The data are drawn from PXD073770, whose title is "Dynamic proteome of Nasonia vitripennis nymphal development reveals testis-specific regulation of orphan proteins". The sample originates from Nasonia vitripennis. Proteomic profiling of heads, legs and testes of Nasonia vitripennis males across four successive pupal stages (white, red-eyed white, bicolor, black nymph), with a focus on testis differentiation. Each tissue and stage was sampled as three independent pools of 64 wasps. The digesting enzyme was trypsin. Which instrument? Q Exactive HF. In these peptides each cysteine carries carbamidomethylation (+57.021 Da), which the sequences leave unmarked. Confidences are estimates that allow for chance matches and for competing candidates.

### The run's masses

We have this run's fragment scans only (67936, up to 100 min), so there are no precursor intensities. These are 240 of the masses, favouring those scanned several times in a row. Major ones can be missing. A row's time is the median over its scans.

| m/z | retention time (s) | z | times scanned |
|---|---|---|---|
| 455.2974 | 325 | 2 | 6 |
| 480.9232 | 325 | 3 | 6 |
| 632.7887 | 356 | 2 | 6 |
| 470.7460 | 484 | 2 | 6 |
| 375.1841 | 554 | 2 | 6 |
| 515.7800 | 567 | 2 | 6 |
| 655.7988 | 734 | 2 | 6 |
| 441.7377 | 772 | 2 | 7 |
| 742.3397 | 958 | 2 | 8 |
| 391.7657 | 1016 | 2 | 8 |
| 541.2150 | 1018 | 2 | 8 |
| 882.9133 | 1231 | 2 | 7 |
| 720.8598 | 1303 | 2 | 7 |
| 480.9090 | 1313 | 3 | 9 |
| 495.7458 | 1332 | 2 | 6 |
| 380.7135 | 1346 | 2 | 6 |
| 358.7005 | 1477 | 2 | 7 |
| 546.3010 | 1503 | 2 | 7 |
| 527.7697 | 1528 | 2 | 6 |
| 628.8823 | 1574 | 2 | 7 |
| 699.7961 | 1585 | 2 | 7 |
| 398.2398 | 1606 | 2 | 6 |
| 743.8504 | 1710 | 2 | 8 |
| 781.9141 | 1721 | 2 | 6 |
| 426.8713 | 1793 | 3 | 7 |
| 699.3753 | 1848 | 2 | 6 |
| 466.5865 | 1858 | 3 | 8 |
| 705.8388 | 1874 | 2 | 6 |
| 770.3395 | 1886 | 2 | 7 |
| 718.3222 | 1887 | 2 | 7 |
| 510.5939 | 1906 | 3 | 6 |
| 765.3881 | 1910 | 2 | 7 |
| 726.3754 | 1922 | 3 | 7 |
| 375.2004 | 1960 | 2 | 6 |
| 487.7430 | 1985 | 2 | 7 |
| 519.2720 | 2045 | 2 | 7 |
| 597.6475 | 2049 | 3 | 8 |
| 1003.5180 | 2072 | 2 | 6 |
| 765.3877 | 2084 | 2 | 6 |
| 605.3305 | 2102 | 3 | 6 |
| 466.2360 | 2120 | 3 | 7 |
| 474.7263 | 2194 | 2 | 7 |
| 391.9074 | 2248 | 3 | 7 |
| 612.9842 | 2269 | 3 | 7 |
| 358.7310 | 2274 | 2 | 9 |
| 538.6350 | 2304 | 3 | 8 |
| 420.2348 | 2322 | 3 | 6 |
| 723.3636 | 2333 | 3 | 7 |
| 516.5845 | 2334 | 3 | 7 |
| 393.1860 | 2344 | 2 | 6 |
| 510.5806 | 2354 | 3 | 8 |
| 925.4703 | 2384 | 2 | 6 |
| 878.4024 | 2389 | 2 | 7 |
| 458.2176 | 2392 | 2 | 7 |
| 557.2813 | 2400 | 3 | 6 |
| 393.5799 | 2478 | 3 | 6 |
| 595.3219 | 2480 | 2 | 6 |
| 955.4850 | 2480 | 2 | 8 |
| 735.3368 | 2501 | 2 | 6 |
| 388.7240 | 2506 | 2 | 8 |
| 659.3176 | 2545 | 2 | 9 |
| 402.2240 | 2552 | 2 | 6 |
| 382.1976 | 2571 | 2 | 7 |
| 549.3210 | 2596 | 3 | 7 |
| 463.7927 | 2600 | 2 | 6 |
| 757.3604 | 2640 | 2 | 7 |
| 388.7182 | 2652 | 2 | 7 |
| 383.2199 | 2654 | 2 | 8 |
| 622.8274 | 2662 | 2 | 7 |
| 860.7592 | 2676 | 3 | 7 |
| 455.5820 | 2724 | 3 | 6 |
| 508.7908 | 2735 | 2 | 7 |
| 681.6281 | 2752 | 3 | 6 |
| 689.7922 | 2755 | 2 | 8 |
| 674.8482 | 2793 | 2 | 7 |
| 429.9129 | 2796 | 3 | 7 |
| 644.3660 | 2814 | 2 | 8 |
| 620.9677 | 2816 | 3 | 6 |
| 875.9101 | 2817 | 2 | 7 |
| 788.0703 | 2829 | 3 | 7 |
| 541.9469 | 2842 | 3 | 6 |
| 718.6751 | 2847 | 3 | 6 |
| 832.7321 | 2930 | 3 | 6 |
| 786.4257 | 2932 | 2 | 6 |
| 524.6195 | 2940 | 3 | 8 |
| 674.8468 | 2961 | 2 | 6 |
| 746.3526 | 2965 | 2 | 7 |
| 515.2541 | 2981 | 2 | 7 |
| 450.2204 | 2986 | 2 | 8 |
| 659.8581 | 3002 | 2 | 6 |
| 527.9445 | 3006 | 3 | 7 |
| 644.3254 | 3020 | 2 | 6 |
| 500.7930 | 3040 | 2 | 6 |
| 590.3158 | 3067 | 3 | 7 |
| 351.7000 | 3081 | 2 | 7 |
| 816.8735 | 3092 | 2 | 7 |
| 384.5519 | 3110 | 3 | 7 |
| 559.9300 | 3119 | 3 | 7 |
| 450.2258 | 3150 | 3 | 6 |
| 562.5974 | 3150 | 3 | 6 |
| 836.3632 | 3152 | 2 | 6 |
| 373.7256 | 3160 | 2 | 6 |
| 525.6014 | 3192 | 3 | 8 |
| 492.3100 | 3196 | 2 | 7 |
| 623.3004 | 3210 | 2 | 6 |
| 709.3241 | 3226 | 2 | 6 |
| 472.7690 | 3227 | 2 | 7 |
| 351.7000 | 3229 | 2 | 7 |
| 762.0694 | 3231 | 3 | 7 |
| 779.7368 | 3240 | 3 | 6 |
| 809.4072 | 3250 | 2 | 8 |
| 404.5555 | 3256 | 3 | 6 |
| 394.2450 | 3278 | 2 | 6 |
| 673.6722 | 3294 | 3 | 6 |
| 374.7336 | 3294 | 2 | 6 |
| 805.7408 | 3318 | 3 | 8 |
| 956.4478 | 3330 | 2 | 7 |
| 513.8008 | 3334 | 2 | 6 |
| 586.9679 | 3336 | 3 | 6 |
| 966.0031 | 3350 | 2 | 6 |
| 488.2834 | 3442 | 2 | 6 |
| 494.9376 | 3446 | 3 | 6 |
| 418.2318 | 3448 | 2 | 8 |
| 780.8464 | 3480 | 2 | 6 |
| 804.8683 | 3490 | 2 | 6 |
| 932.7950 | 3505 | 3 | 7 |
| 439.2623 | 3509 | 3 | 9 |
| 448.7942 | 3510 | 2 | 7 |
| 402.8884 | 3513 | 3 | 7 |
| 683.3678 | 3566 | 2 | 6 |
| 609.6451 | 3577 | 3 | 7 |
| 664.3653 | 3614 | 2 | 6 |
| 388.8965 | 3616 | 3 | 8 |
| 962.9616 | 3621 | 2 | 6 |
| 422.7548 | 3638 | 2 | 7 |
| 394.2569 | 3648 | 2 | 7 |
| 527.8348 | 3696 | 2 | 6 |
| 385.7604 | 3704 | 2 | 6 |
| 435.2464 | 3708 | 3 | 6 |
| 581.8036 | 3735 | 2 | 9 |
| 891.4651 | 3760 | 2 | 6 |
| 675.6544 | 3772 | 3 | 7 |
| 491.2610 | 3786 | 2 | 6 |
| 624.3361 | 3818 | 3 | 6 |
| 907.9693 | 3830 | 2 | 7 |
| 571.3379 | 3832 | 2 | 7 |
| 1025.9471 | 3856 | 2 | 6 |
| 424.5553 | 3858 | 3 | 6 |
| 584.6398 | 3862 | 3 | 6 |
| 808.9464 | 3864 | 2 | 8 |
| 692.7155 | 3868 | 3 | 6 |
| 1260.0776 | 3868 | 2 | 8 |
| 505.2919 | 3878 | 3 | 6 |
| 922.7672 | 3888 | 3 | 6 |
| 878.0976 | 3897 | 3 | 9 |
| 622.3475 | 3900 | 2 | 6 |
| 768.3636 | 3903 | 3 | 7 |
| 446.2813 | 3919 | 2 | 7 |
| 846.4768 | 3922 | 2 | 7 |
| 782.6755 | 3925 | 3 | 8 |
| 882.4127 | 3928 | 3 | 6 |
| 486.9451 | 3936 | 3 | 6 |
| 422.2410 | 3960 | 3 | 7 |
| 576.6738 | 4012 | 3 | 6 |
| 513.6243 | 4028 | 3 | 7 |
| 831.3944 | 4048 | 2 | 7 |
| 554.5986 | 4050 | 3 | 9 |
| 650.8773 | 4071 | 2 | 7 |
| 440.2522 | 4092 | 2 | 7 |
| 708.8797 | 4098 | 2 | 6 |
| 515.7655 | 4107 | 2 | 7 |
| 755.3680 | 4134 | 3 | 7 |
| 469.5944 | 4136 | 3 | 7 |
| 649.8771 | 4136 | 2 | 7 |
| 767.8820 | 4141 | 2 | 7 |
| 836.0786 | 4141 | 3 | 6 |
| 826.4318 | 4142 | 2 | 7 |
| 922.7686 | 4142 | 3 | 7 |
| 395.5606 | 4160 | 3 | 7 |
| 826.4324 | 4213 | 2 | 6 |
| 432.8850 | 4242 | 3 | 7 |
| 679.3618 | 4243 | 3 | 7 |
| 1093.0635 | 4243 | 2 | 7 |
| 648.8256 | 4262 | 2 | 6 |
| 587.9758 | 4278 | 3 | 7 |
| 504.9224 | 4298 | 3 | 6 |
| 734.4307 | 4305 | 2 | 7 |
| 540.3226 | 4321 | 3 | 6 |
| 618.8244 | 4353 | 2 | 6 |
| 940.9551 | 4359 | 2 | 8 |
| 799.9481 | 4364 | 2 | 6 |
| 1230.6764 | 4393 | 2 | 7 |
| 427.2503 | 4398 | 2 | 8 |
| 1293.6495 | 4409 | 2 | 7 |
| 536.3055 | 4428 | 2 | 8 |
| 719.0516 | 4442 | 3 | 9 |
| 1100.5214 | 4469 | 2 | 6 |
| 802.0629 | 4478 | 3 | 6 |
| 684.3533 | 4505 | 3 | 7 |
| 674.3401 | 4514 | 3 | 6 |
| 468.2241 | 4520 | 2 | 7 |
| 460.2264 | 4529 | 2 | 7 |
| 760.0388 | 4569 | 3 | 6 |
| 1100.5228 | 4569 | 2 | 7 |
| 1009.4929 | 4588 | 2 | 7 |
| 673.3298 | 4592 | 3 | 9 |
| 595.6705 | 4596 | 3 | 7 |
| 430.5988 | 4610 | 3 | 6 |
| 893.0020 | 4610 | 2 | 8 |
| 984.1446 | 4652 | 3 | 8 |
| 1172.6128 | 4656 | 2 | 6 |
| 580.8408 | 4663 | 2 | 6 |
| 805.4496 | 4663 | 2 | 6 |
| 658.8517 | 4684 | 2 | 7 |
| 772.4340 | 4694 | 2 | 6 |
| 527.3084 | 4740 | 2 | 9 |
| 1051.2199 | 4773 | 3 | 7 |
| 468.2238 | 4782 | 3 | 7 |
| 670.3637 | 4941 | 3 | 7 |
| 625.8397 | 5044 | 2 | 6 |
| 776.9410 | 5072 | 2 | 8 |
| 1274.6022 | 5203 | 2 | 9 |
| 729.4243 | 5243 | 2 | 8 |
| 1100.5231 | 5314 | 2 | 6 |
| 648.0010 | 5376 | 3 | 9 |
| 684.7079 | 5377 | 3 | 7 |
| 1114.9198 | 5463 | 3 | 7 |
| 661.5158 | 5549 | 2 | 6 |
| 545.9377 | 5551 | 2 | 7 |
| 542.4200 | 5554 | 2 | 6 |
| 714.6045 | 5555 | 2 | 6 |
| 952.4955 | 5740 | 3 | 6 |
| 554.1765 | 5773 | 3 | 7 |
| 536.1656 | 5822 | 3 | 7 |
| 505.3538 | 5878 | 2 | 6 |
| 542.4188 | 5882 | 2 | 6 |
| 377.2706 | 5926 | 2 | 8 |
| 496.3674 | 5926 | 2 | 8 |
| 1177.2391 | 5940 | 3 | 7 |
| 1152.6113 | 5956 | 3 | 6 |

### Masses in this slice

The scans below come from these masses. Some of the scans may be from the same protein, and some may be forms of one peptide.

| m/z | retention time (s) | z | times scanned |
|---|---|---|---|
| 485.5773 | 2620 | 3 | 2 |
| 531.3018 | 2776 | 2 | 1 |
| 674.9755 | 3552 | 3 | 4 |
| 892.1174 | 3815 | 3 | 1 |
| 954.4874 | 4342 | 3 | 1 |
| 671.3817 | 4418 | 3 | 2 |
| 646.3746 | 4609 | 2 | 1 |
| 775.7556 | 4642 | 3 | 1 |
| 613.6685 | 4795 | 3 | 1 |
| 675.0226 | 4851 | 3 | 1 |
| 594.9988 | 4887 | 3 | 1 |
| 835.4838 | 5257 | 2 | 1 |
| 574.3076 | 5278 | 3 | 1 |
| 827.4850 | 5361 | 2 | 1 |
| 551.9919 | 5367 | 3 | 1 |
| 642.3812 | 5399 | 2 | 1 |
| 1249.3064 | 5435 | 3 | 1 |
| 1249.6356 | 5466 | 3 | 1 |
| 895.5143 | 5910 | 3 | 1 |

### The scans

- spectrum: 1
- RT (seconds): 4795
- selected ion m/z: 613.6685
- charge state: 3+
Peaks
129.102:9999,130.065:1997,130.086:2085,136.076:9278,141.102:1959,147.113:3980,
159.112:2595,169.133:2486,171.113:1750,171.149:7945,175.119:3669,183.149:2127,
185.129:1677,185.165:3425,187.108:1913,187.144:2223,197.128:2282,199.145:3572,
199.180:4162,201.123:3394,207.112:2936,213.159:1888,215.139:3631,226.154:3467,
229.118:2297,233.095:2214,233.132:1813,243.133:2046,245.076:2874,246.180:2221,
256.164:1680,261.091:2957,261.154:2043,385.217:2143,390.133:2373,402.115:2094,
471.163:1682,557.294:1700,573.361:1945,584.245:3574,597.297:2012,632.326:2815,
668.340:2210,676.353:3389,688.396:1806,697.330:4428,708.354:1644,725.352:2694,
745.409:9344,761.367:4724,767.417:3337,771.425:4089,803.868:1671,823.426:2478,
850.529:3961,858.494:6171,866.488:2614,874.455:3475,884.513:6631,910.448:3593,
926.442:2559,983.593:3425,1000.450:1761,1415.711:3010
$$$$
Best hit: VVPKPVMDVIEEELNK (0.99)
Protein: Lon protease homolog, mitochondrial (A0A7M7HJG2)
Interpreted peaks:
129.102 y1-H2O
130.086 y1-NH3
147.113 y1
171.149 a2
199.145 b2
261.154 y2
632.326 y5
708.354 y12++
761.367 y6
866.488 b8
874.455 y7
1415.711 y12
Further peaks fit a co-eluting peptide: LTLKAEDLVLGDVVEVK, 3+, precursor 614.36. Ions: b2 215.139, y2 246.180, y5 573.361, y7 745.409, b7 771.425, y8 858.494, b8 884.513

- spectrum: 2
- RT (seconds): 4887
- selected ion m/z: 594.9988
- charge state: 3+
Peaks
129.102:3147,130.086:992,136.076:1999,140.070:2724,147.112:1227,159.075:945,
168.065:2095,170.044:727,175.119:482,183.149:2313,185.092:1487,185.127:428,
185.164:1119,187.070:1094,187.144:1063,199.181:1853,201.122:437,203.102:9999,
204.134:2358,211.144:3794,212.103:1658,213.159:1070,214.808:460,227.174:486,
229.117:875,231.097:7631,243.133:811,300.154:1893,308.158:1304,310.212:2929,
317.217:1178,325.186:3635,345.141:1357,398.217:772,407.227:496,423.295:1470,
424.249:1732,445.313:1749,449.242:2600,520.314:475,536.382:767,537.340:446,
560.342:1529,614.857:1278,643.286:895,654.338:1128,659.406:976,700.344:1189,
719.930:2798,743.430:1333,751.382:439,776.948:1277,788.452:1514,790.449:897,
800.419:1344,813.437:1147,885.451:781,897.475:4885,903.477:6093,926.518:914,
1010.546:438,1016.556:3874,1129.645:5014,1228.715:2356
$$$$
Best hit: TENPLVLIDEVDKIGK (0.99)
Protein: Lon protease homolog, mitochondrial (A0A7M7HJG2)
Interpreted peaks:
129.102 y1-H2O
130.086 y1-NH3
147.112 y1
183.149 internal-PL-CO
185.164 internal-LV-CO
199.181 internal-LI-CO
201.122 internal-ID-CO
203.102 a2
204.134 y2
211.144 internal-PL
212.103 internal-NP
213.159 internal-LV
227.174 internal-LI
229.117 internal-ID
231.097 b2
310.212 internal-PLV
317.217 y3
325.186 internal-NPL
345.141 b3
423.295 internal-PLVL
445.313 y4
536.382 internal-PLVLI
560.342 y5
614.857 y11++
654.338 b6
659.406 y6
719.930 y13++
776.948 y14++
788.452 y7
903.477 y8
1016.556 y9
1129.645 y10
1228.715 y11

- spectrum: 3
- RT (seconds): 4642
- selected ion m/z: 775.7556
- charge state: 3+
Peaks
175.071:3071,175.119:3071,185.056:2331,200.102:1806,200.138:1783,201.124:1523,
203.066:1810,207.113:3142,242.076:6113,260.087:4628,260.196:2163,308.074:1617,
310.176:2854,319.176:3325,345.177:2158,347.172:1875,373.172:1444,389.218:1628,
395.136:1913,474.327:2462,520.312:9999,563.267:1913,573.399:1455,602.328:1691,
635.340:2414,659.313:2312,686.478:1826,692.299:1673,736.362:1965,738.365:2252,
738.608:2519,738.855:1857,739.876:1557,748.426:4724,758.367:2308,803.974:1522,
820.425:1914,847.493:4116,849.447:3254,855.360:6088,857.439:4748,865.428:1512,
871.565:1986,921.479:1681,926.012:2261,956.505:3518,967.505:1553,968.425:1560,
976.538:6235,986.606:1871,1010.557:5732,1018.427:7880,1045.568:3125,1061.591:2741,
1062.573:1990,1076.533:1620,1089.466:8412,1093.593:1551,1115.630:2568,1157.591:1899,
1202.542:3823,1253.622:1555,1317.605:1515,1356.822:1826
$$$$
Best hit: DSGLTEDHIKIEDNALVTLIK selected as M+1 (0.99)
Protein: Lon protease homolog, mitochondrial (A0A7M7HJG2)
Interpreted peaks:
175.071 a2
185.056 b2-H2O
203.066 b2
242.076 b3-H2O
260.087 b3
260.196 y2
345.177 a4
373.172 b4
474.327 y4
573.399 y5
686.478 y6
803.974 y14++
855.360 b8
871.565 y8
926.012 y16++
968.425 b9
976.538 y17++
1061.591 y19++
1115.630 y10
1356.822 y12

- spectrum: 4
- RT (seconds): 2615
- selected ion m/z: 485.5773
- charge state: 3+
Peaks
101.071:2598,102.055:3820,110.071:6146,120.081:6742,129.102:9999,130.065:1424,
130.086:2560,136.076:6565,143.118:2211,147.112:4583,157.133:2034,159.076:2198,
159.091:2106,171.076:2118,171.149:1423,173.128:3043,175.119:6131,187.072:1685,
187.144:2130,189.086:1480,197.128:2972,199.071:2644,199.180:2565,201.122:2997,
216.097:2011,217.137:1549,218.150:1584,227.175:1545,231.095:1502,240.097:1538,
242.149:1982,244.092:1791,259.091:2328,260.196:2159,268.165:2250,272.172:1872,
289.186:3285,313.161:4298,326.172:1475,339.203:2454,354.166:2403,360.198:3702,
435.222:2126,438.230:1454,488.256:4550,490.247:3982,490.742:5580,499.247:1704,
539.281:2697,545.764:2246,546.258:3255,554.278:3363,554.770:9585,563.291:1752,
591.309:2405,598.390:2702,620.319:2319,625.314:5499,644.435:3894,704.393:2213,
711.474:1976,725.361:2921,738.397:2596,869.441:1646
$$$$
Best hit: ESLQQMLHQGQR (0.99)
Protein: Lon protease homolog, mitochondrial (A0A7M7HJG2)
Interpreted peaks:
101.071 Imm-Q
102.055 a1
110.071 Imm-H
175.119 y1
189.086 a2
199.071 b2-H2O
313.161 y5++
360.198 y3
435.222 y7++
488.256 y4
490.742 y8-NH3++
499.247 y8++
554.770 y9-NH3++
625.314 y5
738.397 y6
869.441 y7

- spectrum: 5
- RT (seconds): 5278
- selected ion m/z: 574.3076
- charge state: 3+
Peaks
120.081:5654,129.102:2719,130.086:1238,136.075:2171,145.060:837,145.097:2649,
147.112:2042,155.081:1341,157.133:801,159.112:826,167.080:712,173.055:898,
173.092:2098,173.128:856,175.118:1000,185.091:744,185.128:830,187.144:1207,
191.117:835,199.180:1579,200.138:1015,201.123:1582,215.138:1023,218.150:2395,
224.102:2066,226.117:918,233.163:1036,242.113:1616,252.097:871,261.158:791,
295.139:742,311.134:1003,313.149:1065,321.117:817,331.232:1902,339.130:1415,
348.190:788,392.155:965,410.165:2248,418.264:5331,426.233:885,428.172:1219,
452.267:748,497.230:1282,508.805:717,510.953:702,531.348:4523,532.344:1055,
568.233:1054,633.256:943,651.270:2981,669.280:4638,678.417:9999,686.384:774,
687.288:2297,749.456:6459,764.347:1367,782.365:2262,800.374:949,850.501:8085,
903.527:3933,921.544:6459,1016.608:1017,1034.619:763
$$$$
Best hit: DGPSAGTTIATAFLSLAK (0.99)
Protein: Lon protease homolog, mitochondrial (A0A7M7HJG2)
Interpreted peaks:
120.081 Imm-F
129.102 y1-H2O
130.086 y1-NH3
145.060 a2
145.097 internal-AT-CO
147.112 y1
155.081 internal-GP
157.133 internal-IA-CO
167.080 internal-PS-H2O
173.055 b2
173.092 internal-AT
185.091 internal-PS
185.128 internal-IA
187.144 internal-TI-CO
200.138 y2-H2O
201.123 y2-NH3
215.138 internal-TI
218.150 y2
233.163 internal-FL-CO
242.113 a3
252.097 b3-H2O
261.158 internal-FL
313.149 internal-GPSA
331.232 y3
339.130 b4-H2O
348.190 internal-FLS
410.165 b5-H2O
418.264 y4
428.172 b5
452.267 y9-H2O++
508.805 y10-H2O++
531.348 y5
568.233 b7-H2O
669.280 b8-H2O
678.417 y6
687.288 b8
749.456 y7
782.365 b9-H2O
800.374 b9
850.501 y8
903.527 y9-H2O
921.544 y9
1016.608 y10-H2O
1034.619 y10

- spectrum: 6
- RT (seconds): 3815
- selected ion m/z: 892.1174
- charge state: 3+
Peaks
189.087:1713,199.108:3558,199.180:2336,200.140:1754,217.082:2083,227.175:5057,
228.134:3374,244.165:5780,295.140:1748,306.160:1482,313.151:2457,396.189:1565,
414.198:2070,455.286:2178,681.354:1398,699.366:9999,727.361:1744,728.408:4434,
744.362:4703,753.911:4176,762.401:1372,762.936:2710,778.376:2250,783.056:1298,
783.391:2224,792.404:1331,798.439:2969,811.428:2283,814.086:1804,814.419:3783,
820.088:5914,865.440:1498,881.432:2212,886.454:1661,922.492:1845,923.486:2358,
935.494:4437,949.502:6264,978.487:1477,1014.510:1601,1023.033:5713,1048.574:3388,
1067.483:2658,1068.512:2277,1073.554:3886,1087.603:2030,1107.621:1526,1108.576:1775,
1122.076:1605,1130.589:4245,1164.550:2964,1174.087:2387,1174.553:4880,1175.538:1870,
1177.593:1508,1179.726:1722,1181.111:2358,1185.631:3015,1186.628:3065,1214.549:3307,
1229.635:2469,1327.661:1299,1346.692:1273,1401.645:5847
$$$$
Best hit: TDPTNTFLYDAHLHLHVPEGATPK (0.99)
Protein: Lon protease homolog, mitochondrial (A0A7M7HJG2)
Interpreted peaks:
189.087 a2
199.108 internal-PT
217.082 b2
228.134 y5-H2O++
244.165 y2
295.140 internal-PTN-H2O
313.151 internal-PTN
414.198 internal-PTNT
681.354 y7-H2O
699.366 y7
753.911 y14++
798.439 y8
811.428 y15++
820.088 y22+++
886.454 precursor-NH3+++
935.494 y9
949.502 y17++
1014.510 y18-NH3++
1023.033 y18++
1048.574 y10
1073.554 y19++
1122.076 y20-NH3++
1130.589 y20++
1181.111 y21++
1185.631 y11
1186.628 y11 iso1
1229.635 y22++
Further peaks fit a co-eluting peptide: LLVEIFADHPGQSGGGGK, 2+, precursor 891.46. Ions: b2 227.175, b4 455.286, y9 744.362, y12 1067.483, y13 1214.549

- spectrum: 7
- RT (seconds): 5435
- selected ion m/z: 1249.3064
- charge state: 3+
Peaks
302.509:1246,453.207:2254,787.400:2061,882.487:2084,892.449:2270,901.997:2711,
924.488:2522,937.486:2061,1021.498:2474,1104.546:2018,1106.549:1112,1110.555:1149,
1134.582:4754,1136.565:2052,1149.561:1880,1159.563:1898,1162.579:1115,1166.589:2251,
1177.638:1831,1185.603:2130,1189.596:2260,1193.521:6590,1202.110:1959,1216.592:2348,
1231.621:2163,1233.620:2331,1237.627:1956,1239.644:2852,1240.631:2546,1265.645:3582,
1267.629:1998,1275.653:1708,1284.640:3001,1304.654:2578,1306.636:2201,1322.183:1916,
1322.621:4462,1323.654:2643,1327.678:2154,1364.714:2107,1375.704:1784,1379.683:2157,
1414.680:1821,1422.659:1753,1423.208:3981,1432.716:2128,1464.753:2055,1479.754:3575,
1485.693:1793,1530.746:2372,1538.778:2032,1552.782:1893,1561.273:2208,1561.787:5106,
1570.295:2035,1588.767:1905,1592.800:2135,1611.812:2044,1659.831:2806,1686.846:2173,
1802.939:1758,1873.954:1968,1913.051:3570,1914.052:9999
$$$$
Best hit: VVDNPVYLSDLGAALTGADAQELQAVLEEMDITKR selected as M+1 (0.85)
Protein: Lon protease homolog, mitochondrial (A0A7M7HJG2)
Interpreted peaks:
787.400 b7
882.487 b8-H2O
892.449 y7
937.486 y16++
1021.498 y8
1134.582 y9
1265.645 y24++
1322.183 y25++
1379.683 y26++
1414.680 y27-NH3++
1423.208 y27++
1479.754 y28++
1552.782 y29-NH3++
1561.273 y29++
1561.787 y29++ iso1
1611.812 b16-NH3
1802.939 y15
1873.954 y16

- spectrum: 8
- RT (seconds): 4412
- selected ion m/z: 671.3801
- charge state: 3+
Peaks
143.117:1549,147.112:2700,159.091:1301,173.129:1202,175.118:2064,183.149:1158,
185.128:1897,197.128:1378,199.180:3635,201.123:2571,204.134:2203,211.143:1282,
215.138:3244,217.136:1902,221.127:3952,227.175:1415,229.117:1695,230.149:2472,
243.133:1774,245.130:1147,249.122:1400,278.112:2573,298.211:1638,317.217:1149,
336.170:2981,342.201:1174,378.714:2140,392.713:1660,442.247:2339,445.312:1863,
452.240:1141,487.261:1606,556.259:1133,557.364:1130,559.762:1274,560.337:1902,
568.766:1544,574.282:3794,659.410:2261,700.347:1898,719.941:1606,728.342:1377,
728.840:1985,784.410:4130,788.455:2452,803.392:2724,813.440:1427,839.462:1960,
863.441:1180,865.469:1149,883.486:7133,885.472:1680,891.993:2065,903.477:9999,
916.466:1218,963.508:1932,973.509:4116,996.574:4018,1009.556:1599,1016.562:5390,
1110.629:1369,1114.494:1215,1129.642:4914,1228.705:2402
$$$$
Against scan 2, this peptide measures about 229.14 Da heavier. Shared peaks include that scan's y4, y5, y6, y7, y8, y9, y10 and y11. Shifted by that mass: that scan's b3 to 574.282 (b5 here), b6 to 883.486 (b8 here).
Best hit: TKTENPLVLIDEVDKIGK (0.99)
Protein: Lon protease homolog, mitochondrial (A0A7M7HJG2)
Interpreted peaks:
147.112 y1
183.149 internal-PL-CO
199.180 internal-LI-CO
201.123 internal-ID-CO
204.134 y2
211.143 internal-PL
227.175 internal-LI
229.117 internal-ID
230.149 b2
317.217 y3
336.170 b6++
342.201 internal-LID
392.713 b7++
442.247 b8++
445.312 y4
452.240 y8++
560.337 y5
574.282 b5
659.410 y6
784.410 b7
788.455 y7
839.462 b15-H2O++
865.469 b8-H2O
883.486 b8
885.472 y8-H2O
891.993 y16++
903.477 y8
996.574 b9
1016.562 y9
1129.642 y10
1228.705 y11

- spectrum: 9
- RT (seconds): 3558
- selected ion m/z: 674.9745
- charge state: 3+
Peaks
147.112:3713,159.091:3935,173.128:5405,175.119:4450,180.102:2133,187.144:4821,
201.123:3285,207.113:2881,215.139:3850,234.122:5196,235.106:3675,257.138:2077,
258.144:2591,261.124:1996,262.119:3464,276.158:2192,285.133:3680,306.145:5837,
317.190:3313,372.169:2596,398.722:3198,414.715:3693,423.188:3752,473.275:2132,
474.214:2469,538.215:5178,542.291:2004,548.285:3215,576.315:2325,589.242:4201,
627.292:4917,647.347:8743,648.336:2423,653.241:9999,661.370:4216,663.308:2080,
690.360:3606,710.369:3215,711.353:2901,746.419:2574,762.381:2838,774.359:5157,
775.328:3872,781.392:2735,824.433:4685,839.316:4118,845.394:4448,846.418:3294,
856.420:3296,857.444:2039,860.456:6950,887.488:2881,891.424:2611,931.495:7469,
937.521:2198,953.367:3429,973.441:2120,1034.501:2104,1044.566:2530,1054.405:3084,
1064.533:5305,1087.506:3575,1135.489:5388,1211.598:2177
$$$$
Best hit: none found

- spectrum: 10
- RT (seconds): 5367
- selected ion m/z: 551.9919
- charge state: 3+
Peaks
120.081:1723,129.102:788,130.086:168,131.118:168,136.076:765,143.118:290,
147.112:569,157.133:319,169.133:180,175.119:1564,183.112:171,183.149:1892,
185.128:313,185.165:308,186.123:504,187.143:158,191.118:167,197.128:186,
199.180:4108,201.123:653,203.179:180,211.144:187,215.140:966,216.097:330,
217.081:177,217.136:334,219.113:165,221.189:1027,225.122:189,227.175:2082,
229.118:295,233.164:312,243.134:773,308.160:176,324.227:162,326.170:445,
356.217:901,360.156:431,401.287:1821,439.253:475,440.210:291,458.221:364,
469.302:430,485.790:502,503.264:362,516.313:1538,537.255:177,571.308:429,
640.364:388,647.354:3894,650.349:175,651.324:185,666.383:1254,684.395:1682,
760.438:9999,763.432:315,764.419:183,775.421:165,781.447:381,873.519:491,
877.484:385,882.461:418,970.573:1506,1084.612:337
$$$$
Best hit: LIELTNPILMDLIR (0.99)
Protein: Lon protease homolog, mitochondrial (A0A7M7HJG2)
Interpreted peaks:
175.119 y1
183.149 internal-PI-CO
187.143 internal-LT-CO
197.128 internal-LT-H2O
199.180 a2
201.123 internal-DL-CO
211.144 internal-PI
215.140 internal-LT
216.097 internal-TN
225.122 internal-IE-H2O
227.175 b2
229.118 internal-DL
243.134 internal-IE
324.227 internal-PIL
356.217 b3
360.156 internal-LMD
401.287 y3
458.221 internal-ELTN
469.302 b4
485.790 y8++
516.313 y4
647.354 y5
666.383 b6-H2O
684.395 b6
760.438 y6
763.432 b7-H2O
764.419 b7-NH3
781.447 b7
873.519 y7
970.573 y8
1084.612 y9

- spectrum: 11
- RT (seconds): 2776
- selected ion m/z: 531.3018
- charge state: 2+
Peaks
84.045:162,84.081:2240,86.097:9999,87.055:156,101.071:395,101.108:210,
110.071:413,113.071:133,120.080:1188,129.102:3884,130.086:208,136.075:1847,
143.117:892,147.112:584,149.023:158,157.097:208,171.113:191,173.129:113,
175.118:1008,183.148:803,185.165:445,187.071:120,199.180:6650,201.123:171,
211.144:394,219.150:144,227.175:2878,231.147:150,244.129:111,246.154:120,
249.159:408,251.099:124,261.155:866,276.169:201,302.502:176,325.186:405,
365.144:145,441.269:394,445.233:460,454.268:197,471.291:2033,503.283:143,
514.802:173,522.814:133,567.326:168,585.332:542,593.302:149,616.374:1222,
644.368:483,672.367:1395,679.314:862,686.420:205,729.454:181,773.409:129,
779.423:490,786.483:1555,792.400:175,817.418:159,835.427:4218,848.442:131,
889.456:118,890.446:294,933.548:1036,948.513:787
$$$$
Best hit: ILYSNPLNK (0.99)
Protein: Uncharacterized protein (100114322, A0A7M7GCR3)
Interpreted peaks:
84.081 Imm-K-NH3
86.097 Imm-L/I
87.055 Imm-N
101.108 Imm-K
129.102 y1-H2O
130.086 y1-NH3
136.075 Imm-Y
147.112 y1
183.148 internal-PL-CO
199.180 a2
211.144 internal-PL
227.175 b2
244.129 y2-NH3
261.155 y2
325.186 internal-NPL
365.144 internal-YSN
454.268 y4-NH3
471.291 y4
585.332 y5
672.367 y6
817.418 y7-H2O
835.427 y7
948.513 y8

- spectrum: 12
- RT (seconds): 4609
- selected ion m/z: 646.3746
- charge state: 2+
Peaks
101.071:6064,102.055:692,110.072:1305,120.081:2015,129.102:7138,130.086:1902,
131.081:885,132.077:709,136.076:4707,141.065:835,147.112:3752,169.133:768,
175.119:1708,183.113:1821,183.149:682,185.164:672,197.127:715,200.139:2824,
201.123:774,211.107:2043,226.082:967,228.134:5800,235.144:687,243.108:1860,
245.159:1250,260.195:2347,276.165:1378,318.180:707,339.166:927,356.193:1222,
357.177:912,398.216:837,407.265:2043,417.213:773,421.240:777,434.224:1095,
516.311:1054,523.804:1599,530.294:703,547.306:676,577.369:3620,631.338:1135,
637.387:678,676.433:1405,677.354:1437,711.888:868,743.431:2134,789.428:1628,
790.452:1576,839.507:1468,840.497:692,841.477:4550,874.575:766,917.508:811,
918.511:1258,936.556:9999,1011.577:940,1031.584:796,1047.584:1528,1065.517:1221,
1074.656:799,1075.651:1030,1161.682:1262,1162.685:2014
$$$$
Best hit: LNQPYVGIFLK (0.99)
Protein: Lon protease homolog, mitochondrial (A0A7M7HJG2)
Interpreted peaks:
101.071 Imm-Q
120.081 Imm-F
129.102 y1-H2O
130.086 y1-NH3
136.076 Imm-Y
147.112 y1
200.139 a2
211.107 b2-NH3
228.134 b2
243.108 internal-NQ
260.195 y2
318.180 internal-GIF
339.166 b3-NH3
356.193 b3
407.265 y3
417.213 internal-PYVG
530.294 internal-PYVGI
577.369 y5
676.433 y6
839.507 y7
936.556 y8
1047.584 y9-NH3
Further peaks fit a co-eluting peptide: KSAEFLLQLLK, 2+, precursor 645.40. Ions: y7 874.575, b8 917.508, y9 1074.656, y10 1161.682

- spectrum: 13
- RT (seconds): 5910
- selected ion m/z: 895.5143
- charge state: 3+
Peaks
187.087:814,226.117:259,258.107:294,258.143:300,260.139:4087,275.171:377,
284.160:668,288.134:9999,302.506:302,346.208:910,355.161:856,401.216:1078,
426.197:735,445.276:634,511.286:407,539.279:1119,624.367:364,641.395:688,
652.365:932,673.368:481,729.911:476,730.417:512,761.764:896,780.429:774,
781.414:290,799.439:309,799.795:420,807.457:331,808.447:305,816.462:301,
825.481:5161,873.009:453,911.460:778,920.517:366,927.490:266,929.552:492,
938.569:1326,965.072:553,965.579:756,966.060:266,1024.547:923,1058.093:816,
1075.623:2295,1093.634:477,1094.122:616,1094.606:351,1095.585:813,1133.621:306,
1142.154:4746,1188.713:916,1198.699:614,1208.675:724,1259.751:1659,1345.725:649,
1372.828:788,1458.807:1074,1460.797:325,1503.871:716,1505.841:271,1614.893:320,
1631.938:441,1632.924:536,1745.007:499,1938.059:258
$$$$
Best hit: unassigned
Part of the spectrum fits: TWLPAGEALLQMIAIHLPSPVVAQK, 3+, precursor 895.17. Ions: y2 275.171, b2 288.134, y3 346.208, b3 401.216, y4 445.276, y6 641.395, y8 825.481, y9 938.569, y10 1075.623, y11 1188.713, y12 1259.751, y13 1372.828, y14 1503.871, y15 1631.938, y16 1745.007

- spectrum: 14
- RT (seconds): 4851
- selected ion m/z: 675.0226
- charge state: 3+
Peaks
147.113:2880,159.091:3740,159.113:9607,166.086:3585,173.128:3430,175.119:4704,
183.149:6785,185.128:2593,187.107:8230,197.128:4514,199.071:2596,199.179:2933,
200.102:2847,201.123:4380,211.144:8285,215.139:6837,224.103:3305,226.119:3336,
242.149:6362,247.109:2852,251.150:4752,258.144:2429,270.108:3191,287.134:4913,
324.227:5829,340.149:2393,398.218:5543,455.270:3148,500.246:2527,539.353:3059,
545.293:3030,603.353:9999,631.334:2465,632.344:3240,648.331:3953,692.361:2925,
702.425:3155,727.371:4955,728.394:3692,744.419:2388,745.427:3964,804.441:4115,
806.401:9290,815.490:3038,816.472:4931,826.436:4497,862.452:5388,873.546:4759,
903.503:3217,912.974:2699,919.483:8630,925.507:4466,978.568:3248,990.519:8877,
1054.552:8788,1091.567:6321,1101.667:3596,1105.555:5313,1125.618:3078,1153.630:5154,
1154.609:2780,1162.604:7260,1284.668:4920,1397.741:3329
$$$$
Best hit: ESAQPLLMVEVVNITHDK (0.99)
Protein: Lon protease homolog, mitochondrial (A0A7M7HJG2)
Interpreted peaks:
147.113 y1
199.071 b2-H2O
200.102 y3++
270.108 b3-H2O
500.246 y4
727.371 y6
804.441 y14++
826.436 y7
925.507 y8
1054.552 y9
1153.630 y10
1284.668 y11
1397.741 y12

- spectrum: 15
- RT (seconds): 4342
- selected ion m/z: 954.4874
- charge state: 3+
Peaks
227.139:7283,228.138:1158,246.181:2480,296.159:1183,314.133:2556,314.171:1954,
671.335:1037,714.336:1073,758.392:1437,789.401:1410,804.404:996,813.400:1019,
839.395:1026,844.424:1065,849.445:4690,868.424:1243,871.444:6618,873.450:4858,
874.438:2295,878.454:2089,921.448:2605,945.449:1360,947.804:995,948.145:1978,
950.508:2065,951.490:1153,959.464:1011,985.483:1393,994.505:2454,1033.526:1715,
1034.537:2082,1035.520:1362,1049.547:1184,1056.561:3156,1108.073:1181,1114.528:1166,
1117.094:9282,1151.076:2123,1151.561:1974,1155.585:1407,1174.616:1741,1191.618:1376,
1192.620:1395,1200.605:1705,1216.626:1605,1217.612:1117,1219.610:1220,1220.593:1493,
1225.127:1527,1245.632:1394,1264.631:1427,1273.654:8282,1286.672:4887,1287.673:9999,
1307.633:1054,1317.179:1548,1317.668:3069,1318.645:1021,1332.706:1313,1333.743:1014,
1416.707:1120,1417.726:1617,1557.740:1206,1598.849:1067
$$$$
Best hit: EAERLDVTAENLTDFVGKPVFTHDR selected as M+2 (0.90)
Protein: Lon protease homolog, mitochondrial (A0A7M7HJG2)
Interpreted peaks:
671.335 b12++
714.336 b6
813.400 b7
871.444 y7
873.450 y15++
947.804 precursor-H2O+++
948.145 precursor-NH3+++
985.483 b9
1034.537 b19-H2O++
1056.561 y9
1114.528 b10
1417.726 y12
1557.740 b14

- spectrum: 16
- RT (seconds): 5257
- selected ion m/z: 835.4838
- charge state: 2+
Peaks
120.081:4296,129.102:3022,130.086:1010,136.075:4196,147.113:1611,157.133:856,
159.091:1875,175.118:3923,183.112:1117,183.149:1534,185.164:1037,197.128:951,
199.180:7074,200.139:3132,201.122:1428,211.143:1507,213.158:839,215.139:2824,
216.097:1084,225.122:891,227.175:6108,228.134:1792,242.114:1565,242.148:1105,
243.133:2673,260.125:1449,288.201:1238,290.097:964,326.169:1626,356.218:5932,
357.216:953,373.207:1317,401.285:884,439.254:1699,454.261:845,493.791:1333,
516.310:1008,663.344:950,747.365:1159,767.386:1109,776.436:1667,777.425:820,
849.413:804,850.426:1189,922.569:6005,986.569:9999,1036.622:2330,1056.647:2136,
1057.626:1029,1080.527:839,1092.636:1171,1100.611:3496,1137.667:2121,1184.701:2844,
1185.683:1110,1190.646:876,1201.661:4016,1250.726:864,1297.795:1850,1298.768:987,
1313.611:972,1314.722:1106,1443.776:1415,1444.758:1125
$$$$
Against scan 10, the neutral mass is about 16.00 Da heavier. Recurring here: that scan's b2, b3, y1, y3 and y4. Moved by the same mass, divided by the ion's charge: that scan's y5 to 663.344, y6 to 776.436, y8 to 986.569, y8++ to 493.791, y9 to 1100.611.
Best hit: LIELTNPILM(+15.99)DLIR (0.99)
Protein: Lon protease homolog, mitochondrial (A0A7M7HJG2)
Interpreted peaks:
175.118 y1
199.180 a2
227.175 b2
288.201 y2
356.218 b3
401.285 y3
493.791 y8++
516.310 y4
663.344 y5
776.436 y6
922.569 y8-CH4SO
986.569 y8
1100.611 y9
1201.661 y10
1314.722 y11
1443.776 y12

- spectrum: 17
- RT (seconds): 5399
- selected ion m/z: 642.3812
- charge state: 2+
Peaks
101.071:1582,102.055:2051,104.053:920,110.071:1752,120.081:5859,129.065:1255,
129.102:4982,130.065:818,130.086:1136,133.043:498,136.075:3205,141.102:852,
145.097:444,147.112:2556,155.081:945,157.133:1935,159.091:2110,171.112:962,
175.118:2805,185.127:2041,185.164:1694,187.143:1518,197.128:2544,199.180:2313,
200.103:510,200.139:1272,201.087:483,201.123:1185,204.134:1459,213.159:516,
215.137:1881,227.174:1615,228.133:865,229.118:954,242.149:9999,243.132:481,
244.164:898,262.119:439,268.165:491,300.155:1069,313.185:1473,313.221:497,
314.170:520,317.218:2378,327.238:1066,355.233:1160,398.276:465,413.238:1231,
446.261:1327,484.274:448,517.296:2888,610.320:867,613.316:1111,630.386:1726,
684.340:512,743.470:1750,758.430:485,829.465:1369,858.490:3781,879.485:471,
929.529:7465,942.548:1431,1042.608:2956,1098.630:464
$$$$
Best hit: GALLADLLAELGK (0.99)
Protein: Protein unc-80 homolog (A0A7M7PZB4)
Interpreted peaks:
101.071 a2
102.055 Imm-E
129.065 b2
129.102 y1-H2O
130.086 y1-NH3
147.112 y1
204.134 y2
242.149 b3
300.155 internal-LAD
314.170 internal-LAE
317.218 y3
327.238 a4
355.233 b4
413.238 internal-LLAD
446.261 y4
517.296 y5
630.386 y6
743.470 y7
858.490 y8
929.529 y9
1042.608 y10

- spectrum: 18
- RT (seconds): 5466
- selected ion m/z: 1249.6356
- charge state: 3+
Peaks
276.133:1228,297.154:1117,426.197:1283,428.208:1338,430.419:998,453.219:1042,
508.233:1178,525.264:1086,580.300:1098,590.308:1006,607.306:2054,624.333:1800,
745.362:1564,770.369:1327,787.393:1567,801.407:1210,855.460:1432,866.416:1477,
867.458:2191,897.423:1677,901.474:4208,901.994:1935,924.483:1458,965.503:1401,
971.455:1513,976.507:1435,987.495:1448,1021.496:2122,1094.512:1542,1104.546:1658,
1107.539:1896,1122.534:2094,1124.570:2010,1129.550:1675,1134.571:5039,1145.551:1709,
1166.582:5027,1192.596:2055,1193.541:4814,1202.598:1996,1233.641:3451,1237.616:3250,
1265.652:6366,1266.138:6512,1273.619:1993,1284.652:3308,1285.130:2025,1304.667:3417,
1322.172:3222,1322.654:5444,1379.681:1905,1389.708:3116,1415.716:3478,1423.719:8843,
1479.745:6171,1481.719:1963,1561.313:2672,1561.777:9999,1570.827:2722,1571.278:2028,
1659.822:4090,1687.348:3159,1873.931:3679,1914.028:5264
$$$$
Best hit: VVDNPVYLSDLGAALTGADAQ(+0.98)ELQAVLEEMDITKR selected as M+1 (0.50); alternatively VVDNPVYLSDLGAALTGADAQELQ(+0.98)AVLEEMDITKR selected as M+1 (0.25); alternatively VVDNPVYLSDLGAALTGADAQELQAVLEEMDITKR selected as M+2 (0.10)
Protein: Lon protease homolog, mitochondrial (A0A7M7HJG2)
Interpreted peaks for the first candidate:
426.197 internal-VDNP
428.208 b4
508.233 b5-NH3
525.264 b5
607.306 b6-NH3
624.333 b6
770.369 b7-NH3
787.393 b7
987.495 b9
1021.496 y8
1134.571 y9
1166.582 y21++
1233.641 y10
1237.616 y23++
1266.138 y24++
1304.667 y11
1322.654 y25++
1415.716 y12-NH3
1423.719 y27++
1561.777 y29++
1659.822 y31++

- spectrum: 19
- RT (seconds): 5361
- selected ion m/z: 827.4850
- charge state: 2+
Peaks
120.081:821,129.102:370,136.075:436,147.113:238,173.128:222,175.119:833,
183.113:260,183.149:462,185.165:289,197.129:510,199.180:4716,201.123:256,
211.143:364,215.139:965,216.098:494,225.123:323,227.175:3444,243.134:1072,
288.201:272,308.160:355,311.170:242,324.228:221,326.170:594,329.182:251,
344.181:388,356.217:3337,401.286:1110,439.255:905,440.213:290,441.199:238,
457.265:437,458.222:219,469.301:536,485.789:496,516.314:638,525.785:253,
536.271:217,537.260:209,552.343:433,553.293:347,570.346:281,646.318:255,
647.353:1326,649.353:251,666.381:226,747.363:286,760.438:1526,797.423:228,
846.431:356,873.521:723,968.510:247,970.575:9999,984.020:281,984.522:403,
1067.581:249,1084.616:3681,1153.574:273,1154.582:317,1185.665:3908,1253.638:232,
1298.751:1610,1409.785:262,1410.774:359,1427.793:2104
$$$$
The same neutral mass as scan 10, at another charge and at about the same time. Recurring here: that scan's y3, y4, y5, y6, y7, y8, y8++ and y9.
Best hit: LIELTNPILMDLIR (0.99)
Protein: Lon protease homolog, mitochondrial (A0A7M7HJG2)
Interpreted peaks:
175.119 y1
183.149 internal-PI-CO
197.129 internal-LT-H2O
199.180 a2
211.143 internal-PI
215.139 internal-LT
216.098 internal-TN
225.123 internal-IE-H2O
227.175 b2
243.134 internal-IE
288.201 y2
311.170 internal-LTN-H2O
324.228 internal-PIL
326.170 internal-ELT-H2O
329.182 internal-LTN
344.181 internal-ELT
356.217 b3
401.286 y3
457.265 internal-IELT
458.222 internal-ELTN
469.301 b4
485.789 y8++
516.314 y4
552.343 b5-H2O
570.346 b5
647.353 y5
666.381 b6-H2O
760.438 y6
873.521 y7
970.575 y8
1067.581 y9-NH3
1084.616 y9
1185.665 y10
1298.751 y11
1409.785 y12-H2O
1410.774 y12-NH3
1427.793 y12

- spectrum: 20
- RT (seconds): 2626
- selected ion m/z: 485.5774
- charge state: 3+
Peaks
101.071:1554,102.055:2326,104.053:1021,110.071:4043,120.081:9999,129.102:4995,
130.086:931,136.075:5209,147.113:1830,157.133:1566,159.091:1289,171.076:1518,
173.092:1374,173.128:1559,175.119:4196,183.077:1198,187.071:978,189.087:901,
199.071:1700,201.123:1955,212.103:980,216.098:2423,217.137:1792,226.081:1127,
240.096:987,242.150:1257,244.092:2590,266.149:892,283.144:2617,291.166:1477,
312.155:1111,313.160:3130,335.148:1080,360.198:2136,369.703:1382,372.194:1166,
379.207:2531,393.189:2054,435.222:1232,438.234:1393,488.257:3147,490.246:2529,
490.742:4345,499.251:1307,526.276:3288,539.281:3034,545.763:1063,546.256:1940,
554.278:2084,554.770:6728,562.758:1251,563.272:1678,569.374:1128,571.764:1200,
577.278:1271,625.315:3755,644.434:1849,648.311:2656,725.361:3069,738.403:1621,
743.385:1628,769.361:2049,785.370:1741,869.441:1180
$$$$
Same precursor as scan 4 and at about the same time. The peaks in common include scan 4's y3, y4, y5, y5++, y6, y7, y7++ and y8++.
Best hit: ESLQQMLHQGQR (0.99)
Protein: Lon protease homolog, mitochondrial (A0A7M7HJG2)
Interpreted peaks:
101.071 Imm-Q
102.055 a1
104.053 Imm-M
110.071 Imm-H
175.119 y1
189.087 a2
199.071 b2-H2O
312.155 b3-H2O
313.160 y5++
360.198 y3
369.703 y6++
379.207 internal-LHQ
435.222 y7++
488.257 y4
490.742 y8-NH3++
499.251 y8++
554.770 y9-NH3++
625.315 y5
738.403 y6
869.441 y7

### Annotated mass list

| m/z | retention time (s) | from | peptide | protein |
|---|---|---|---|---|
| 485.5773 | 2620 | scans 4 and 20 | ESLQQMLHQGQR | Lon protease homolog, mitochondrial (A0A7M7HJG2) |
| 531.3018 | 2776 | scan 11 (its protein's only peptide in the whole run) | ILYSNPLNK | Uncharacterized protein (A0A7M7GCR3) (rests on one peptide) |
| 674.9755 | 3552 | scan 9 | unknown | - |
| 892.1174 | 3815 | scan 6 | TDPTNTFLYDAHLHLHVPEGATPK | Lon protease homolog, mitochondrial (A0A7M7HJG2) |
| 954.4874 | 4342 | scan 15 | EAERLDVTAENLTDFVGKPVFTHDR selected as M+2 | Lon protease homolog, mitochondrial (A0A7M7HJG2) |
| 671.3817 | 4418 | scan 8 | TKTENPLVLIDEVDKIGK | Lon protease homolog, mitochondrial (A0A7M7HJG2) |
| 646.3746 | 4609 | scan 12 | LNQPYVGIFLK | Lon protease homolog, mitochondrial (A0A7M7HJG2) |
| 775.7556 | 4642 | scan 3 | DSGLTEDHIKIEDNALVTLIK selected as M+1 | Lon protease homolog, mitochondrial (A0A7M7HJG2) |
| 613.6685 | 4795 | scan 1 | VVPKPVMDVIEEELNK | Lon protease homolog, mitochondrial (A0A7M7HJG2) |
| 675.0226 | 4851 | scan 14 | ESAQPLLMVEVVNITHDK | Lon protease homolog, mitochondrial (A0A7M7HJG2) |
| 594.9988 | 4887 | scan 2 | TENPLVLIDEVDKIGK | Lon protease homolog, mitochondrial (A0A7M7HJG2) |
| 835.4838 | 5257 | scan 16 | LIELTNPILM(+15.99)DLIR | Lon protease homolog, mitochondrial (A0A7M7HJG2) |
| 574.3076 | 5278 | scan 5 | DGPSAGTTIATAFLSLAK | Lon protease homolog, mitochondrial (A0A7M7HJG2) |
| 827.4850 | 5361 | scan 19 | LIELTNPILMDLIR | Lon protease homolog, mitochondrial (A0A7M7HJG2) |
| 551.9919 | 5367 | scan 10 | LIELTNPILMDLIR | Lon protease homolog, mitochondrial (A0A7M7HJG2) |
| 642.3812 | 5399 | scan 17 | GALLADLLAELGK | Protein unc-80 homolog (A0A7M7PZB4) |
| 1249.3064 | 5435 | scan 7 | VVDNPVYLSDLGAALTGADAQELQAVLEEMDITKR selected as M+1 | Lon protease homolog, mitochondrial (A0A7M7HJG2) |
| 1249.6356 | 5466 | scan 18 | VVDNPVYLSDLGAALTGADAQ(+0.98)ELQAVLEEMDITKR selected as M+1 (uncertain) | Lon protease homolog, mitochondrial (A0A7M7HJG2) |
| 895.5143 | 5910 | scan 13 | unknown | - |

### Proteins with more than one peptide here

- Scans 1, 2, 3, 4, 5, 6, 7, 8, 10, 12, 14, 15, 16, 18, 19 and 20: 12 peptides of Lon protease homolog, mitochondrial (A0A7M7HJG2). These scans cover residues 130-143, 148-158, 308-325, 355-401, 472-487, 623-640, 724-744, 774-798 and 869-910 of its 1018 residues.